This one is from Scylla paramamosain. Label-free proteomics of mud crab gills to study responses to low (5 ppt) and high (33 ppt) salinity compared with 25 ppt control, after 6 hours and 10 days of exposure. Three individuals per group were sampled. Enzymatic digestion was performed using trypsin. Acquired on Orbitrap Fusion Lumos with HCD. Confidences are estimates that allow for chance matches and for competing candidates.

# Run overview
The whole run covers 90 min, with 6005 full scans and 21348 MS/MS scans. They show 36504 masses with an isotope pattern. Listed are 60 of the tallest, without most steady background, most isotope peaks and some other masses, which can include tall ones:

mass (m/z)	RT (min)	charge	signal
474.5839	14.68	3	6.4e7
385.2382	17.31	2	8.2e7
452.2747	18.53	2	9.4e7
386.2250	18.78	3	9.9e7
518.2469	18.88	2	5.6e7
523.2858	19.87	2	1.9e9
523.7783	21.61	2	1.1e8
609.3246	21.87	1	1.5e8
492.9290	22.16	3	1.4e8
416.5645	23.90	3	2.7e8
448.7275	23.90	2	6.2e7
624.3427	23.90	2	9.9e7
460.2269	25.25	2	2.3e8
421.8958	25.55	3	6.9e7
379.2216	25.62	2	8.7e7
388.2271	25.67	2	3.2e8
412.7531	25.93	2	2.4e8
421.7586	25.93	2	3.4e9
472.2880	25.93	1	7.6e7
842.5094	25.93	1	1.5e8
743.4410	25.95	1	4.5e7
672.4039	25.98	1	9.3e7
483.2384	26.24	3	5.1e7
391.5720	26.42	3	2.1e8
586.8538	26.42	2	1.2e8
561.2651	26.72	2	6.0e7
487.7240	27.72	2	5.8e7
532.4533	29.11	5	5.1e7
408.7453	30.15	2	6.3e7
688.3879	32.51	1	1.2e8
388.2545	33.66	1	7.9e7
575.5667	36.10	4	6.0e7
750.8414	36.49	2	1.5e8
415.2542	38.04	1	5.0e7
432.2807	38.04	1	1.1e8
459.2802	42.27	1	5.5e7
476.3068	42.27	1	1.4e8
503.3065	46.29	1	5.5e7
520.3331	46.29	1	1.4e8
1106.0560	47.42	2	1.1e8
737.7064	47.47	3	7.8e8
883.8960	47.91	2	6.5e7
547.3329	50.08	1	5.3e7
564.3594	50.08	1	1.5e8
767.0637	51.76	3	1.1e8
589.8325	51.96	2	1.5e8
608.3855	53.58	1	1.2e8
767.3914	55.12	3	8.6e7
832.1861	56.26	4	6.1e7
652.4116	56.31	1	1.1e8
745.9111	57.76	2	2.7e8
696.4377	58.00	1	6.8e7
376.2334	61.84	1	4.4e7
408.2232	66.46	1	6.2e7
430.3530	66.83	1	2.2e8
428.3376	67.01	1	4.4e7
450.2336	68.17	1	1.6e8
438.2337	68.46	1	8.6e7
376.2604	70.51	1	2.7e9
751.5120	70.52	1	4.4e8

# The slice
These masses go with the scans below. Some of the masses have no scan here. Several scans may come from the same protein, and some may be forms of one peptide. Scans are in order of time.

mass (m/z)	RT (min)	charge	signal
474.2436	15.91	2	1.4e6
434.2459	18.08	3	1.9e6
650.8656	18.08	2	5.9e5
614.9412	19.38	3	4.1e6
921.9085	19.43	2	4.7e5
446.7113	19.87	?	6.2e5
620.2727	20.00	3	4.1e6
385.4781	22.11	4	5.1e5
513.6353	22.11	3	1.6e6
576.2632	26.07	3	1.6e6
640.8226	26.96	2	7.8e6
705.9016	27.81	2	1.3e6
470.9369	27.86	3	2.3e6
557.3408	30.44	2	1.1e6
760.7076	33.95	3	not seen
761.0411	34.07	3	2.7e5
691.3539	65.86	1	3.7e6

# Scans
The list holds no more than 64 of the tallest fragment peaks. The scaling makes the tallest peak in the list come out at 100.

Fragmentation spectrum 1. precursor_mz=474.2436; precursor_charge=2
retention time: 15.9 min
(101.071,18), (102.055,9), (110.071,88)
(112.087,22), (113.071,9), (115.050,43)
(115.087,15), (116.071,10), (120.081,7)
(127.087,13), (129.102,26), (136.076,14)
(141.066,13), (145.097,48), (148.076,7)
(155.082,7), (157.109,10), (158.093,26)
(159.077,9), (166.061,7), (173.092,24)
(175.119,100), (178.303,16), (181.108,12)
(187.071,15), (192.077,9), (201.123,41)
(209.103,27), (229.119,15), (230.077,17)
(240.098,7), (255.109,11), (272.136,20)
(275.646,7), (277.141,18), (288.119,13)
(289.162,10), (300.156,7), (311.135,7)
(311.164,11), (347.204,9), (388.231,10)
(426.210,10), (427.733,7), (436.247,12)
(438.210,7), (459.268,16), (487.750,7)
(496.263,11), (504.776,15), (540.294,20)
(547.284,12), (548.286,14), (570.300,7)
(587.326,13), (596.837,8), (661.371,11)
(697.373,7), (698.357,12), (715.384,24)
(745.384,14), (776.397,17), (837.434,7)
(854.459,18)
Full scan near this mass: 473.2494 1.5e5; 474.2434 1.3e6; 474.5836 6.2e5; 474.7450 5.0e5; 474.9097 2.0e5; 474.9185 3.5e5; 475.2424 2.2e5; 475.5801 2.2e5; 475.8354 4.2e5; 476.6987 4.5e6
What it could be:
1. TADLAETAR - firm, 98%
Protein: C-1-tetrahydrofolate synthase, cytoplasmic (O3P69_012202, A0AAW0TC43)
Fragment ions: {"102.055": "immonium E", "112.087": "immonium R-NH3", "145.097": "a(2)", "155.082": "b(2)-H2O", "157.109": "y(1)-H2O", "158.093": "y(1)-NH3", "173.092": "b(2)", "175.119": "y(1)", "288.119": "b(3)", "300.156": "internal ADL", "347.204": "y(3)", "547.284": "y(5)"}

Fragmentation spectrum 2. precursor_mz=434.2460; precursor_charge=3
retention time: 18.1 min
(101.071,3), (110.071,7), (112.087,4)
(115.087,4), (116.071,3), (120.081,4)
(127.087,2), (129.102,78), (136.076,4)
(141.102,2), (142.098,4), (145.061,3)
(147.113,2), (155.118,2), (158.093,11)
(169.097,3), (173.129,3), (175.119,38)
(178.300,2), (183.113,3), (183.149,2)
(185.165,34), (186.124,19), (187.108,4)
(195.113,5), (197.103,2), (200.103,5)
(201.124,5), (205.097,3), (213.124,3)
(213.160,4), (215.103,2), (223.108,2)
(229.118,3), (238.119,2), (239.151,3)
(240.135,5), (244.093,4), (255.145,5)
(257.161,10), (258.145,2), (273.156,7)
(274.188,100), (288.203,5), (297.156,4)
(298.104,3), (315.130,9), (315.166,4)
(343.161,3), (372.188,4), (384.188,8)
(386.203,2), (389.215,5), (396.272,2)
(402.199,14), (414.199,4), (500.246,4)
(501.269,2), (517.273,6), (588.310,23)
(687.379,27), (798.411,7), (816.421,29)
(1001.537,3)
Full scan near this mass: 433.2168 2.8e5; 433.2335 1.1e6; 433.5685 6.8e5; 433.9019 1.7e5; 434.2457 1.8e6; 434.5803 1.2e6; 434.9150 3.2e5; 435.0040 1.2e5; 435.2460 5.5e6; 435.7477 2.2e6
What it could be:
1. VLSGKEVAQDVR - firm, 99%
Protein: C-1-tetrahydrofolate synthase, cytoplasmic (O3P69_012202, A0AAW0TC43)
Fragment ions: {"101.071": "immonium Q", "112.087": "immonium R-NH3", "145.061": "internal SG", "158.093": "y(1)-NH3", "173.129": "internal LS-CO", "175.119": "y(1)", "183.113": "internal LS-H2O", "185.165": "a(2)", "186.124": "internal GK", "187.108": "internal DV-CO", "195.113": "y(3)++", "200.103": "internal AQ", "201.124": "internal LS", "213.160": "b(2)", "215.103": "internal DV", "229.118": "internal EV", "240.135": "internal KE-H2O", "244.093": "internal QD", "255.145": "internal SGK-H2O", "257.161": "y(2)-NH3", "258.145": "internal KE", "273.156": "internal SGK", "274.188": "y(2)", "297.156": "internal GKE-H2O", "315.130": "internal AQD", "315.166": "internal GKE", "343.161": "internal QDV", "372.188": "y(3)-NH3", "389.215": "y(3)", "402.199": "internal SGKE", "414.199": "internal VAQD", "500.246": "y(4)-NH3", "501.269": "y(9)++", "517.273": "y(4)", "588.310": "y(5)", "687.379": "y(6)", "798.411": "y(7)-H2O", "816.421": "y(7)", "1001.537": "y(9)"}

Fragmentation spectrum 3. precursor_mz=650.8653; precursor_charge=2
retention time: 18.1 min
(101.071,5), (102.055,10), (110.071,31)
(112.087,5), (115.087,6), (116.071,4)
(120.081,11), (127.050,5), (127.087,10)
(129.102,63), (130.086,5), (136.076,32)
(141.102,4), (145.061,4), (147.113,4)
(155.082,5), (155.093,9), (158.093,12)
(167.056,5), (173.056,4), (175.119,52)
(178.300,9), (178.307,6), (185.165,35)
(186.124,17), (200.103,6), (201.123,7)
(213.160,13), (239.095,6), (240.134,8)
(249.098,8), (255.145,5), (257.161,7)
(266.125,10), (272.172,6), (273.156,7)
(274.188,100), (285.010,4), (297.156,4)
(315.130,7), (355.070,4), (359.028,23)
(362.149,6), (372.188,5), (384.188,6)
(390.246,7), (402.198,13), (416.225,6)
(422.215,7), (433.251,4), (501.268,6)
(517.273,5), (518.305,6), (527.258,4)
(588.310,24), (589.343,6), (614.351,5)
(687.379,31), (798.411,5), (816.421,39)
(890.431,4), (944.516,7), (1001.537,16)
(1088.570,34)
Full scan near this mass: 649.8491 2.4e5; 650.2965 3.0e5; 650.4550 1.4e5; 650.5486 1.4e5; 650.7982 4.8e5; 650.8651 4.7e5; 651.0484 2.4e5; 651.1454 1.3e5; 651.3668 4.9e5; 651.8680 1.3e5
Same neutral mass as scan 2, at another charge and at about the same time. Shared peaks include scan 2's y(1), y(2), y(4), y(5), y(6), y(7), y(9) and y(9)++.
What it could be:
1. VLSGKEVAQDVR - firm, 99%
Protein: C-1-tetrahydrofolate synthase, cytoplasmic (O3P69_012202, A0AAW0TC43)
Fragment ions: {"101.071": "immonium Q", "102.055": "immonium E", "112.087": "immonium R-NH3", "127.050": "internal SG-H2O", "145.061": "internal SG", "158.093": "y(1)-NH3", "175.119": "y(1)", "185.165": "a(2)", "186.124": "internal GK", "200.103": "internal AQ", "201.123": "internal LS", "213.160": "b(2)", "255.145": "internal SGK-H2O", "257.161": "y(2)-NH3", "273.156": "internal SGK", "274.188": "y(2)", "315.130": "internal AQD", "372.188": "y(3)-NH3", "402.198": "internal SGKE", "501.268": "y(9)++", "517.273": "y(4)", "588.310": "y(5)", "614.351": "b(6)", "687.379": "y(6)", "798.411": "y(7)-H2O", "816.421": "y(7)", "944.516": "y(8)", "1001.537": "y(9)", "1088.570": "y(10)"}

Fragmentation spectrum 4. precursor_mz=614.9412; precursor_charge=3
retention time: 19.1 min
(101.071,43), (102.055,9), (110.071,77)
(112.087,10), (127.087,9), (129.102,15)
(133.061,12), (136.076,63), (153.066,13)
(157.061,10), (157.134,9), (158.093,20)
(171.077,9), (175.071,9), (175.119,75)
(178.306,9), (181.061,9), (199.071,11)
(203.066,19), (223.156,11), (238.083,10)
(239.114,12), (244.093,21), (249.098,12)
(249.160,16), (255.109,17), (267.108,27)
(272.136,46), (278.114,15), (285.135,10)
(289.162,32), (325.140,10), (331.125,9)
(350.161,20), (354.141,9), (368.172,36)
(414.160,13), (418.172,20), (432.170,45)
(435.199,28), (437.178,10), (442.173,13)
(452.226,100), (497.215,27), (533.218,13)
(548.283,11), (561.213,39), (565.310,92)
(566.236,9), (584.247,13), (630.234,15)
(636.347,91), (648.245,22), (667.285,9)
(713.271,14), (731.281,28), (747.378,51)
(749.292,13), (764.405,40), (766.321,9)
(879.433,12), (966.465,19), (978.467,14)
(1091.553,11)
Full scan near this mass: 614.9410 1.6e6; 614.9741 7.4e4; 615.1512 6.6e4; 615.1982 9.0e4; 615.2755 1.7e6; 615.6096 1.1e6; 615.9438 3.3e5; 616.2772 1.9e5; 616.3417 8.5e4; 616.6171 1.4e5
What it could be:
1. M[+15.9949]FHESTQSDQALYNR - firm, 99%
Protein: C-1-tetrahydrofolate synthase, cytoplasmic (O3P69_012202, A0AAW0TC43)
Fragment ions: {"101.071": "immonium Q", "102.055": "immonium E", "110.071": "immonium H", "112.087": "immonium R-NH3", "136.076": "immonium Y", "158.093": "y(1)-NH3", "175.071": "internal SD-CO", "175.119": "y(1)", "203.066": "internal SD", "239.114": "internal HE-CO", "244.093": "internal DQ", "249.098": "internal HE-H2O", "267.108": "internal HE", "272.136": "y(2)-NH3", "278.114": "internal YN", "285.135": "internal FH", "289.162": "y(2)", "331.125": "internal QSD", "354.141": "internal HES", "368.172": "b(3)-CH4SO", "414.160": "b(3)-H2O", "432.170": "b(3)", "435.199": "y(3)-NH3", "452.226": "y(3)", "497.215": "b(4)-CH4SO", "533.218": "a(4)", "548.283": "y(4)-NH3", "561.213": "b(4)", "565.310": "y(4)", "584.247": "b(5)-CH4SO", "630.234": "b(5)-H2O", "636.347": "y(5)", "648.245": "b(5)", "731.281": "b(6)-H2O", "747.378": "y(6)-NH3", "749.292": "b(6)", "764.405": "y(6)", "879.433": "y(7)", "966.465": "y(8)"}

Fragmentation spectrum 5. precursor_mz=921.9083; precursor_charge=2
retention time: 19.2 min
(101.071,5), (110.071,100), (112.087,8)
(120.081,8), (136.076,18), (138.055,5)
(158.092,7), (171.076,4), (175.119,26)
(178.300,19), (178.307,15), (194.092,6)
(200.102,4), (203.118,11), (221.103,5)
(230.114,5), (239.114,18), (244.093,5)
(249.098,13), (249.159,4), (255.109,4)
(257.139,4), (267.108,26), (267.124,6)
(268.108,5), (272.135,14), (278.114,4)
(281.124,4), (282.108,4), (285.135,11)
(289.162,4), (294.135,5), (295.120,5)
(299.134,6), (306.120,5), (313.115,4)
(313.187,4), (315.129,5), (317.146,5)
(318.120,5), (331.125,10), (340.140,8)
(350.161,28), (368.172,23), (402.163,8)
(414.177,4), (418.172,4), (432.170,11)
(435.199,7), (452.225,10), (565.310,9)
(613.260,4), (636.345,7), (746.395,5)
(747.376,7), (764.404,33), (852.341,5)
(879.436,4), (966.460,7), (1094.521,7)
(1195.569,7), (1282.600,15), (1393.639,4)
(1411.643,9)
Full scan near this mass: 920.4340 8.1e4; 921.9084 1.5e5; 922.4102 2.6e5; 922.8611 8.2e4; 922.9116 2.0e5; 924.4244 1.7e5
The same neutral mass as scan 4, at another charge and at about the same time. Shared peaks include that scan's y(1), y(2), y(3), y(4), y(5), y(6), y(7) and y(8).
What it could be:
1. M[+15.9949]FHESTQSDQALYNR - firm, 99%
Protein: C-1-tetrahydrofolate synthase, cytoplasmic (O3P69_012202, A0AAW0TC43)
Fragment ions: {"101.071": "immonium Q", "110.071": "immonium H", "112.087": "immonium R-NH3", "120.081": "immonium F", "136.076": "immonium Y", "158.092": "y(1)-NH3", "175.119": "y(1)", "200.102": "internal QA", "230.114": "internal TQ", "239.114": "internal HE-CO", "244.093": "internal DQ", "249.098": "internal HE-H2O", "257.139": "internal FH-CO", "267.108": "internal HE", "272.135": "y(2)-NH3", "278.114": "internal YN", "285.135": "internal FH", "289.162": "y(2)", "299.134": "internal STQ-H2O", "313.115": "internal QSD-H2O", "313.187": "internal QAL", "315.129": "internal DQA", "317.146": "internal STQ", "331.125": "internal QSD", "368.172": "b(3)-CH4SO", "402.163": "internal SDQA", "414.177": "internal FHE", "432.170": "b(3)", "435.199": "y(3)-NH3", "452.225": "y(3)", "565.310": "y(4)", "636.345": "y(5)", "747.376": "y(6)-NH3", "764.404": "y(6)", "879.436": "y(7)", "966.460": "y(8)", "1094.521": "y(9)", "1195.569": "y(10)", "1282.600": "y(11)", "1393.639": "y(12)-H2O", "1411.643": "y(12)"}

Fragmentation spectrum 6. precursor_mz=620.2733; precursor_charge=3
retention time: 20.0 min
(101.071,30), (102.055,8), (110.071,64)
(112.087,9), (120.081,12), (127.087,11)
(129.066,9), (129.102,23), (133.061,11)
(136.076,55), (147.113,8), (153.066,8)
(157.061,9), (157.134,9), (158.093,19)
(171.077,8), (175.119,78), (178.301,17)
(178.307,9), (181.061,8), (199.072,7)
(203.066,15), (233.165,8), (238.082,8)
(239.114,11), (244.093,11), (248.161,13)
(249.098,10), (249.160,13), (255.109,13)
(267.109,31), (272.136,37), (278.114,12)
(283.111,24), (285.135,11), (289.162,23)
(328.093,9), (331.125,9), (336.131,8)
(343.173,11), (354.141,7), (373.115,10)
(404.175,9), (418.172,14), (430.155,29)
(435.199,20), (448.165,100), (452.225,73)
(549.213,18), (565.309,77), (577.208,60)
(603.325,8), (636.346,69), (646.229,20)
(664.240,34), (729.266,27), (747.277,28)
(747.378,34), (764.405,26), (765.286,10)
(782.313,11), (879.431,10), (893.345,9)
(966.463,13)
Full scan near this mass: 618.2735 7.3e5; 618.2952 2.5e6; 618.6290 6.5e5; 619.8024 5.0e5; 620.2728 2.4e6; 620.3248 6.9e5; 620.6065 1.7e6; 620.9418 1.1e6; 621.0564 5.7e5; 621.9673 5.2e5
Relative to scan 5, the neutral mass is about 16.00 Da heavier. Recurring here: scan 5's y(1), y(2), y(3), y(4), y(5), y(6), y(7) and y(8). Moved by the same mass: that scan's b(3) to 448.165.
What it could be:
1. M[+15.9949]FH[+15.9949]ESTQSDQALYNR - fair, 75%
2. something else - speculative, 25%
Protein: C-1-tetrahydrofolate synthase, cytoplasmic (O3P69_012202, A0AAW0TC43), if the peptide is right
Fragment ions: {"101.071": "immonium Q", "102.055": "immonium E", "110.071": "immonium H", "112.087": "immonium R-NH3", "120.081": "immonium F", "136.076": "immonium Y", "158.093": "y(1)-NH3", "175.119": "y(1)", "203.066": "internal SD", "244.093": "internal DQ", "272.136": "y(2)-NH3", "278.114": "internal YN", "289.162": "y(2)", "331.125": "internal QSD", "404.175": "internal STQS", "430.155": "b(3)-H2O", "435.199": "y(3)-NH3", "448.165": "b(3)", "452.225": "y(3)", "549.213": "a(4)", "565.309": "y(4)", "577.208": "b(4)", "636.346": "y(5)", "646.229": "b(5)-H2O", "664.240": "b(5)", "747.277": "b(6)-H2O", "747.378": "y(6)-NH3", "764.405": "y(6)", "765.286": "b(6)", "879.431": "y(7)", "893.345": "b(7)", "966.463": "y(8)"}

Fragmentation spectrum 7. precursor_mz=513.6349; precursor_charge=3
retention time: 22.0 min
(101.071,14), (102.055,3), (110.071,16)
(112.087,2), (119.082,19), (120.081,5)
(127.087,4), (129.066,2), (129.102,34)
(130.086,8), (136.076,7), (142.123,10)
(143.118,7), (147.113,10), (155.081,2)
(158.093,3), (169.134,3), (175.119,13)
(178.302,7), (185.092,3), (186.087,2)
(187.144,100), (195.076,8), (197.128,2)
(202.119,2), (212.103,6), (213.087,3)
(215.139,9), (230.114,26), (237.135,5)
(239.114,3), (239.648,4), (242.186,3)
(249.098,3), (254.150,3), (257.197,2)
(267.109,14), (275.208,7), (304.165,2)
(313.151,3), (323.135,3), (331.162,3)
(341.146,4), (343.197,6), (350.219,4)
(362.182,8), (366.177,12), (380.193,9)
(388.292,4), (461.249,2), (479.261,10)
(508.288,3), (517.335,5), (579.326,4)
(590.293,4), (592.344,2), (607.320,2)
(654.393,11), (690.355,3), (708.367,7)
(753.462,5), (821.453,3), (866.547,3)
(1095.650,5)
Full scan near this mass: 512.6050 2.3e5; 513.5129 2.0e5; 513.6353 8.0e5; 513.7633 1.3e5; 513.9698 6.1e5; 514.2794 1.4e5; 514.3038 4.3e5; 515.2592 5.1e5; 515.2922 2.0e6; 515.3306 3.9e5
What it could be:
1. TITQTQLVHEIKK - firm, 98%
Protein: C-1-tetrahydrofolate synthase, cytoplasmic (O3P69_012202, A0AAW0TC43)
Fragment ions: {"101.071": "immonium Q", "102.055": "immonium E", "110.071": "immonium H", "129.102": "y(1)-H2O", "130.086": "y(1)-NH3", "147.113": "y(1)", "187.144": "a(2)", "197.128": "b(2)-H2O", "215.139": "b(2)", "257.197": "y(2)-H2O", "275.208": "y(2)", "313.151": "internal TQT-H2O", "331.162": "internal TQT", "343.197": "internal ITQ", "350.219": "internal LVH", "362.182": "internal HEI-H2O", "366.177": "internal VHE", "380.193": "internal HEI", "388.292": "y(3)", "479.261": "internal LVHE", "508.288": "internal HEIK", "517.335": "y(4)", "654.393": "y(5)", "753.462": "y(6)", "866.547": "y(7)", "1095.650": "y(9)"}

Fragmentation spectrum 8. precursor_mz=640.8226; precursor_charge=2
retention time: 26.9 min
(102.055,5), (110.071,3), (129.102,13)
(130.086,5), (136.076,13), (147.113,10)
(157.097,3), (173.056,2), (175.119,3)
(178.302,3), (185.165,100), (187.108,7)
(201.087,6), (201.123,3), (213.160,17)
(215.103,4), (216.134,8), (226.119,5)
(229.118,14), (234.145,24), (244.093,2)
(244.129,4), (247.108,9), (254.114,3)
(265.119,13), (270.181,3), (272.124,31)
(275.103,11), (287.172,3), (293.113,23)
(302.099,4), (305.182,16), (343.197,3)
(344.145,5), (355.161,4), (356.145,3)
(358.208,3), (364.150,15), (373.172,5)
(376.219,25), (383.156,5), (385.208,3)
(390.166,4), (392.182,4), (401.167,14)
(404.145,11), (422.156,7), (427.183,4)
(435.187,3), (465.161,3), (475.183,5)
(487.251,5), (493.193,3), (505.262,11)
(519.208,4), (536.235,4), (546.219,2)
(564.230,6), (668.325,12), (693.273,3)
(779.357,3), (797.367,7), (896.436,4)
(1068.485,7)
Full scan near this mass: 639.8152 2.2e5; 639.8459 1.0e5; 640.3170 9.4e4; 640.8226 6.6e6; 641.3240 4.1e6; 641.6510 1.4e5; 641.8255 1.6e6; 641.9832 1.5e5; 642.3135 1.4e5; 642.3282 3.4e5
What it could be:
1. LVGDVEYEAASK - firm, 99%
Protein: C-1-tetrahydrofolate synthase, cytoplasmic (O3P69_012202, A0AAW0TC43)
Fragment ions: {"102.055": "immonium E", "129.102": "y(1)-H2O", "130.086": "y(1)-NH3", "136.076": "immonium Y", "147.113": "y(1)", "157.097": "internal VG", "173.056": "internal GD", "185.165": "a(2)", "187.108": "internal DV-CO", "201.087": "internal EA", "201.123": "internal VE-CO", "213.160": "b(2)", "215.103": "internal DV", "216.134": "y(2)-H2O", "229.118": "internal VE", "234.145": "y(2)", "265.119": "internal EY-CO", "270.181": "b(3)", "272.124": "internal VGD", "275.103": "internal EY-H2O", "287.172": "y(3)-H2O", "293.113": "internal EY", "305.182": "y(3)", "344.145": "internal DVE", "358.208": "y(4)-H2O", "364.150": "internal YEA", "376.219": "y(4)", "385.208": "b(4)", "392.182": "internal VEY", "401.167": "internal GDVE", "404.145": "internal EYE-H2O", "422.156": "internal EYE", "435.187": "internal YEAA", "487.251": "y(5)-H2O", "493.193": "internal EYEA", "505.262": "y(5)", "668.325": "y(6)", "779.357": "y(7)-H2O", "797.367": "y(7)", "896.436": "y(8)", "1068.485": "y(10)"}

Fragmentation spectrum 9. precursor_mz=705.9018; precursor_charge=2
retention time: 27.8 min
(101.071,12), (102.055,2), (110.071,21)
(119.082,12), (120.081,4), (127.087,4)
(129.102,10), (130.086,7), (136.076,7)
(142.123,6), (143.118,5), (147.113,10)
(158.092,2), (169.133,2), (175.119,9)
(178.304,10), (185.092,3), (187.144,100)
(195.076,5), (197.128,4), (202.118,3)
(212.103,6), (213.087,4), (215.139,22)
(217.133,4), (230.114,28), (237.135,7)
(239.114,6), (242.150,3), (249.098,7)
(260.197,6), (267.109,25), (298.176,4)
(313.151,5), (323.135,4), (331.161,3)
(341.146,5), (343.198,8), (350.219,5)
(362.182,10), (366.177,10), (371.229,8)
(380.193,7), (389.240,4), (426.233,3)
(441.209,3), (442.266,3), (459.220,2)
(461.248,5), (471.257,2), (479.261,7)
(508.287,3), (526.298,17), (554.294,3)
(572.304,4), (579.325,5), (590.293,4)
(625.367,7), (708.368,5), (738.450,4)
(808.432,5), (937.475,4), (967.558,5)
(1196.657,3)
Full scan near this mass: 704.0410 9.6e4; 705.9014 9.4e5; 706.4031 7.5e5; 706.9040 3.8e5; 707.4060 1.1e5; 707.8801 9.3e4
Compared with scan 7, this peptide measures about 128.09 Da lighter. Recurring here: that scan's b(2) and y(1). Shifted by that mass: scan 7's y(3) to 260.197 (y(2) here), y(4) to 389.240 (y(3) here), y(5) to 526.298 (y(4) here), y(6) to 625.367 (y(5) here), y(7) to 738.450 (y(6) here).
What it could be:
1. TITQTQLVHEIK - firm, 98%
Protein: C-1-tetrahydrofolate synthase, cytoplasmic (O3P69_012202, A0AAW0TC43)
Fragment ions: {"101.071": "immonium Q", "102.055": "immonium E", "110.071": "immonium H", "129.102": "y(1)-H2O", "130.086": "y(1)-NH3", "147.113": "y(1)", "187.144": "a(2)", "197.128": "b(2)-H2O", "202.118": "internal TQ-CO", "212.103": "internal TQ-H2O", "215.139": "b(2)", "230.114": "internal TQ", "237.135": "internal VH", "239.114": "internal HE-CO", "242.150": "internal QL", "249.098": "internal HE-H2O", "260.197": "y(2)", "267.109": "internal HE", "298.176": "b(3)-H2O", "313.151": "internal TQT-H2O", "331.161": "internal TQT", "343.198": "internal ITQ", "350.219": "internal LVH", "362.182": "internal HEI-H2O", "366.177": "internal VHE", "371.229": "y(3)-H2O", "380.193": "internal HEI", "389.240": "y(3)", "426.233": "b(4)-H2O", "442.266": "internal TQLV", "459.220": "internal TQTQ", "471.257": "internal QTQL", "479.261": "internal LVHE", "508.287": "y(4)-H2O", "526.298": "y(4)", "625.367": "y(5)", "738.450": "y(6)", "967.558": "y(8)", "1196.657": "y(10)"}

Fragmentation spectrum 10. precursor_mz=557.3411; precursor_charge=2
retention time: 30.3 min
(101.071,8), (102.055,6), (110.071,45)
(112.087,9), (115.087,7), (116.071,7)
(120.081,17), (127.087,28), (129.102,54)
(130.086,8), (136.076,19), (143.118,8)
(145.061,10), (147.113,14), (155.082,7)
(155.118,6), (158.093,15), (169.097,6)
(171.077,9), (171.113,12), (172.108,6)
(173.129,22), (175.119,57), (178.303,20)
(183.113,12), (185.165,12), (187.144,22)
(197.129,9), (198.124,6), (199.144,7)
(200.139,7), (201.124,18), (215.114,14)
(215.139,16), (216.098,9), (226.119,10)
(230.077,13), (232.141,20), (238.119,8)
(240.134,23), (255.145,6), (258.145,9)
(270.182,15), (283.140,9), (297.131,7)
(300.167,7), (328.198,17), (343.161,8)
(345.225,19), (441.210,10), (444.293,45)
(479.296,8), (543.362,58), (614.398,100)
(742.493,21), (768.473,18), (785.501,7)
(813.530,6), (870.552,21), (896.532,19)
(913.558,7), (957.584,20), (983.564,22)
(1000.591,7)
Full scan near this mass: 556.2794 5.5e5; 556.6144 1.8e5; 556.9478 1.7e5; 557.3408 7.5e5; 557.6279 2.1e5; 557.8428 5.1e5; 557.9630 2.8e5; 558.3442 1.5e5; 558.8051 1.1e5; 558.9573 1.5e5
What it could be:
1. ISGAK[+43.0058]AVVIGR - tentative, 55%
2. [+43.0058]-ISGAKAVVIGR - speculative, 30%
Protein: C-1-tetrahydrofolate synthase, cytoplasmic (O3P69_012202, A0AAW0TC43)
Fragment ions under the best match: {"112.087": "immonium R-NH3", "143.118": "internal AV-CO", "145.061": "internal SG", "158.093": "y(1)-NH3", "171.113": "internal AV", "173.129": "a(2)", "175.119": "y(1)", "183.113": "b(2)-H2O", "199.144": "internal VV", "201.124": "b(2)", "215.114": "y(2)-NH3", "216.098": "internal SGA", "232.141": "y(2)", "240.134": "b(3)-H2O", "258.145": "b(3)", "270.182": "internal AVV", "300.167": "internal GAK[+43.0058]", "328.198": "y(3)-NH3", "345.225": "y(3)", "444.293": "y(4)", "543.362": "y(5)", "614.398": "y(6)", "768.473": "y(7)-NH3", "785.501": "y(7)", "896.532": "y(9)-NH3", "913.558": "y(9)", "983.564": "y(10)-NH3", "1000.591": "y(10)"}

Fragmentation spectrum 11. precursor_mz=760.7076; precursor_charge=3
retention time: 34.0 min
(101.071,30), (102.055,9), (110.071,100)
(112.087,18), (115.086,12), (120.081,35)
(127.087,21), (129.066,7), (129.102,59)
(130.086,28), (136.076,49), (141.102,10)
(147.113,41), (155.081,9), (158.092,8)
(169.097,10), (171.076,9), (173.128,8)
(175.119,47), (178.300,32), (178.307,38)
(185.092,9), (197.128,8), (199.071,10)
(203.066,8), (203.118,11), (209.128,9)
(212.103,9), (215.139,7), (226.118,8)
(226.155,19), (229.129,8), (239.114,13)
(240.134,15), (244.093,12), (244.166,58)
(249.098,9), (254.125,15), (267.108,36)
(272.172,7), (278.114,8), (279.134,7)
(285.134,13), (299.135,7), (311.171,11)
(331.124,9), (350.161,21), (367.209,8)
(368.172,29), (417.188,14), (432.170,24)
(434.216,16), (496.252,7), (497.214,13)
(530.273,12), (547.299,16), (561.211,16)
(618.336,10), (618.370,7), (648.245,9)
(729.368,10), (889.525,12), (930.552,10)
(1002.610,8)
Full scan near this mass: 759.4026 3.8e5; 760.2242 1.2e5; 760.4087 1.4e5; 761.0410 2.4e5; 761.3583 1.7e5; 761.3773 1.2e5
Relative to scan 5, the neutral mass is about 437.30 Da heavier. Recurring here: scan 5's b(3). Shifted by that mass: scan 5's y(3) to 889.525 (y(7) here), y(4) to 1002.610 (y(8) here).
What it could be:
1. M[+15.9949]FHESTQSDQALYNRLVPK - good, 90%
Protein: C-1-tetrahydrofolate synthase, cytoplasmic (O3P69_012202, A0AAW0TC43)
Fragment ions: {"101.071": "immonium Q", "102.055": "immonium E", "110.071": "immonium H", "112.087": "immonium R-NH3", "120.081": "immonium F", "129.102": "y(1)-H2O", "130.086": "y(1)-NH3", "136.076": "immonium Y", "147.113": "y(1)", "226.155": "y(2)-H2O", "244.166": "y(2)", "331.124": "internal QSD", "368.172": "b(3)-CH4SO", "432.170": "b(3)", "434.216": "internal YNR", "497.214": "b(4)-CH4SO", "547.299": "internal LYNR", "561.211": "b(4)", "648.245": "b(5)", "889.525": "y(7)", "1002.610": "y(8)"}

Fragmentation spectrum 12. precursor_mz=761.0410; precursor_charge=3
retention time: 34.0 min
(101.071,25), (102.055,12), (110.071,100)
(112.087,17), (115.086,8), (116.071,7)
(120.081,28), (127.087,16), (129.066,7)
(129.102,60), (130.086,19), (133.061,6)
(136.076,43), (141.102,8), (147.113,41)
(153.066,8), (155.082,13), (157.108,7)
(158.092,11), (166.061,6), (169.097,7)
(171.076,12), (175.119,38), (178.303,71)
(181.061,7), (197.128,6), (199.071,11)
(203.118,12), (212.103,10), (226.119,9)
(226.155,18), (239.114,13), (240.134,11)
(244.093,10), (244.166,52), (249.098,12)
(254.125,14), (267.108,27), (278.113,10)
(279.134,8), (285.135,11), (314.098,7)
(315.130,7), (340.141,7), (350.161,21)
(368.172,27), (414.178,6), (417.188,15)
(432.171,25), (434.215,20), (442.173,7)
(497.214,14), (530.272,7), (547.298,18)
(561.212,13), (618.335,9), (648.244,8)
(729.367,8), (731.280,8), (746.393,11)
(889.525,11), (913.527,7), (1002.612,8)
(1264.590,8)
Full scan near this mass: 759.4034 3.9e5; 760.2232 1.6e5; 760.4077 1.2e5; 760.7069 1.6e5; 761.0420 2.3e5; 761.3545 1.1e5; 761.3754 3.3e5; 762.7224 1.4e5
What it could be:
1. M[+15.9949]FHESTQSDQALYNRLVPK via the M+1 peak - good, 85%
2. something else - speculative, 15%
Protein: C-1-tetrahydrofolate synthase, cytoplasmic (O3P69_012202, A0AAW0TC43)
Fragment ions: {"101.071": "immonium Q", "102.055": "immonium E", "110.071": "immonium H", "112.087": "immonium R-NH3", "120.081": "immonium F", "129.102": "y(1)-H2O", "130.086": "y(1)-NH3", "136.076": "immonium Y", "147.113": "y(1)", "226.155": "y(2)-H2O", "244.166": "y(2)", "315.130": "internal DQA", "368.172": "b(3)-CH4SO", "414.178": "internal FHE", "432.171": "b(3)", "434.215": "internal YNR", "497.214": "b(4)-CH4SO", "547.298": "internal LYNR", "561.212": "b(4)", "648.244": "b(5)", "731.280": "b(6)-H2O", "889.525": "y(7)", "1002.612": "y(8)"}

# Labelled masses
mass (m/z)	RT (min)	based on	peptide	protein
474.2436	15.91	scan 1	TADLAETAR	C-1-tetrahydrofolate synthase, cytoplasmic (A0AAW0TC43)
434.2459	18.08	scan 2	VLSGKEVAQDVR	C-1-tetrahydrofolate synthase, cytoplasmic (A0AAW0TC43)
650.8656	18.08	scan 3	VLSGKEVAQDVR	C-1-tetrahydrofolate synthase, cytoplasmic (A0AAW0TC43)
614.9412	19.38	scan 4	M[+15.9949]FHESTQSDQALYNR	C-1-tetrahydrofolate synthase, cytoplasmic (A0AAW0TC43)
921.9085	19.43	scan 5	M[+15.9949]FHESTQSDQALYNR	C-1-tetrahydrofolate synthase, cytoplasmic (A0AAW0TC43)
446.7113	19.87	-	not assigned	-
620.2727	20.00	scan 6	M[+15.9949]FH[+15.9949]ESTQSDQALYNR (uncertain)	C-1-tetrahydrofolate synthase, cytoplasmic (A0AAW0TC43), if the peptide is right
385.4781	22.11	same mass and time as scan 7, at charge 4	TITQTQLVHEIKK	C-1-tetrahydrofolate synthase, cytoplasmic (A0AAW0TC43)
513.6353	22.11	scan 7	TITQTQLVHEIKK	C-1-tetrahydrofolate synthase, cytoplasmic (A0AAW0TC43)
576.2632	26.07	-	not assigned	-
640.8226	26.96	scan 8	LVGDVEYEAASK	C-1-tetrahydrofolate synthase, cytoplasmic (A0AAW0TC43)
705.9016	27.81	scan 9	TITQTQLVHEIK	C-1-tetrahydrofolate synthase, cytoplasmic (A0AAW0TC43)
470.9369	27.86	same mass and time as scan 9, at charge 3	TITQTQLVHEIK	C-1-tetrahydrofolate synthase, cytoplasmic (A0AAW0TC43)
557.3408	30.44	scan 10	ISGAK[+43.0058]AVVIGR (site uncertain)	C-1-tetrahydrofolate synthase, cytoplasmic (A0AAW0TC43)
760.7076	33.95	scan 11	M[+15.9949]FHESTQSDQALYNRLVPK	C-1-tetrahydrofolate synthase, cytoplasmic (A0AAW0TC43)
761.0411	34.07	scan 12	M[+15.9949]FHESTQSDQALYNRLVPK via the M+1 peak	C-1-tetrahydrofolate synthase, cytoplasmic (A0AAW0TC43)
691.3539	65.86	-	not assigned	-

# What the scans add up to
- Scans 1, 2, 3, 4, 5, 7, 8, 9, 10, 11 and 12: 8 peptides of C-1-tetrahydrofolate synthase, cytoplasmic (O3P69_012202, A0AAW0TC43). These scans cover residues 84-95, 153-165, 241-251, 277-285, 330-341 and 542-560 of its 1026 residues. Scan 6 may belong here too.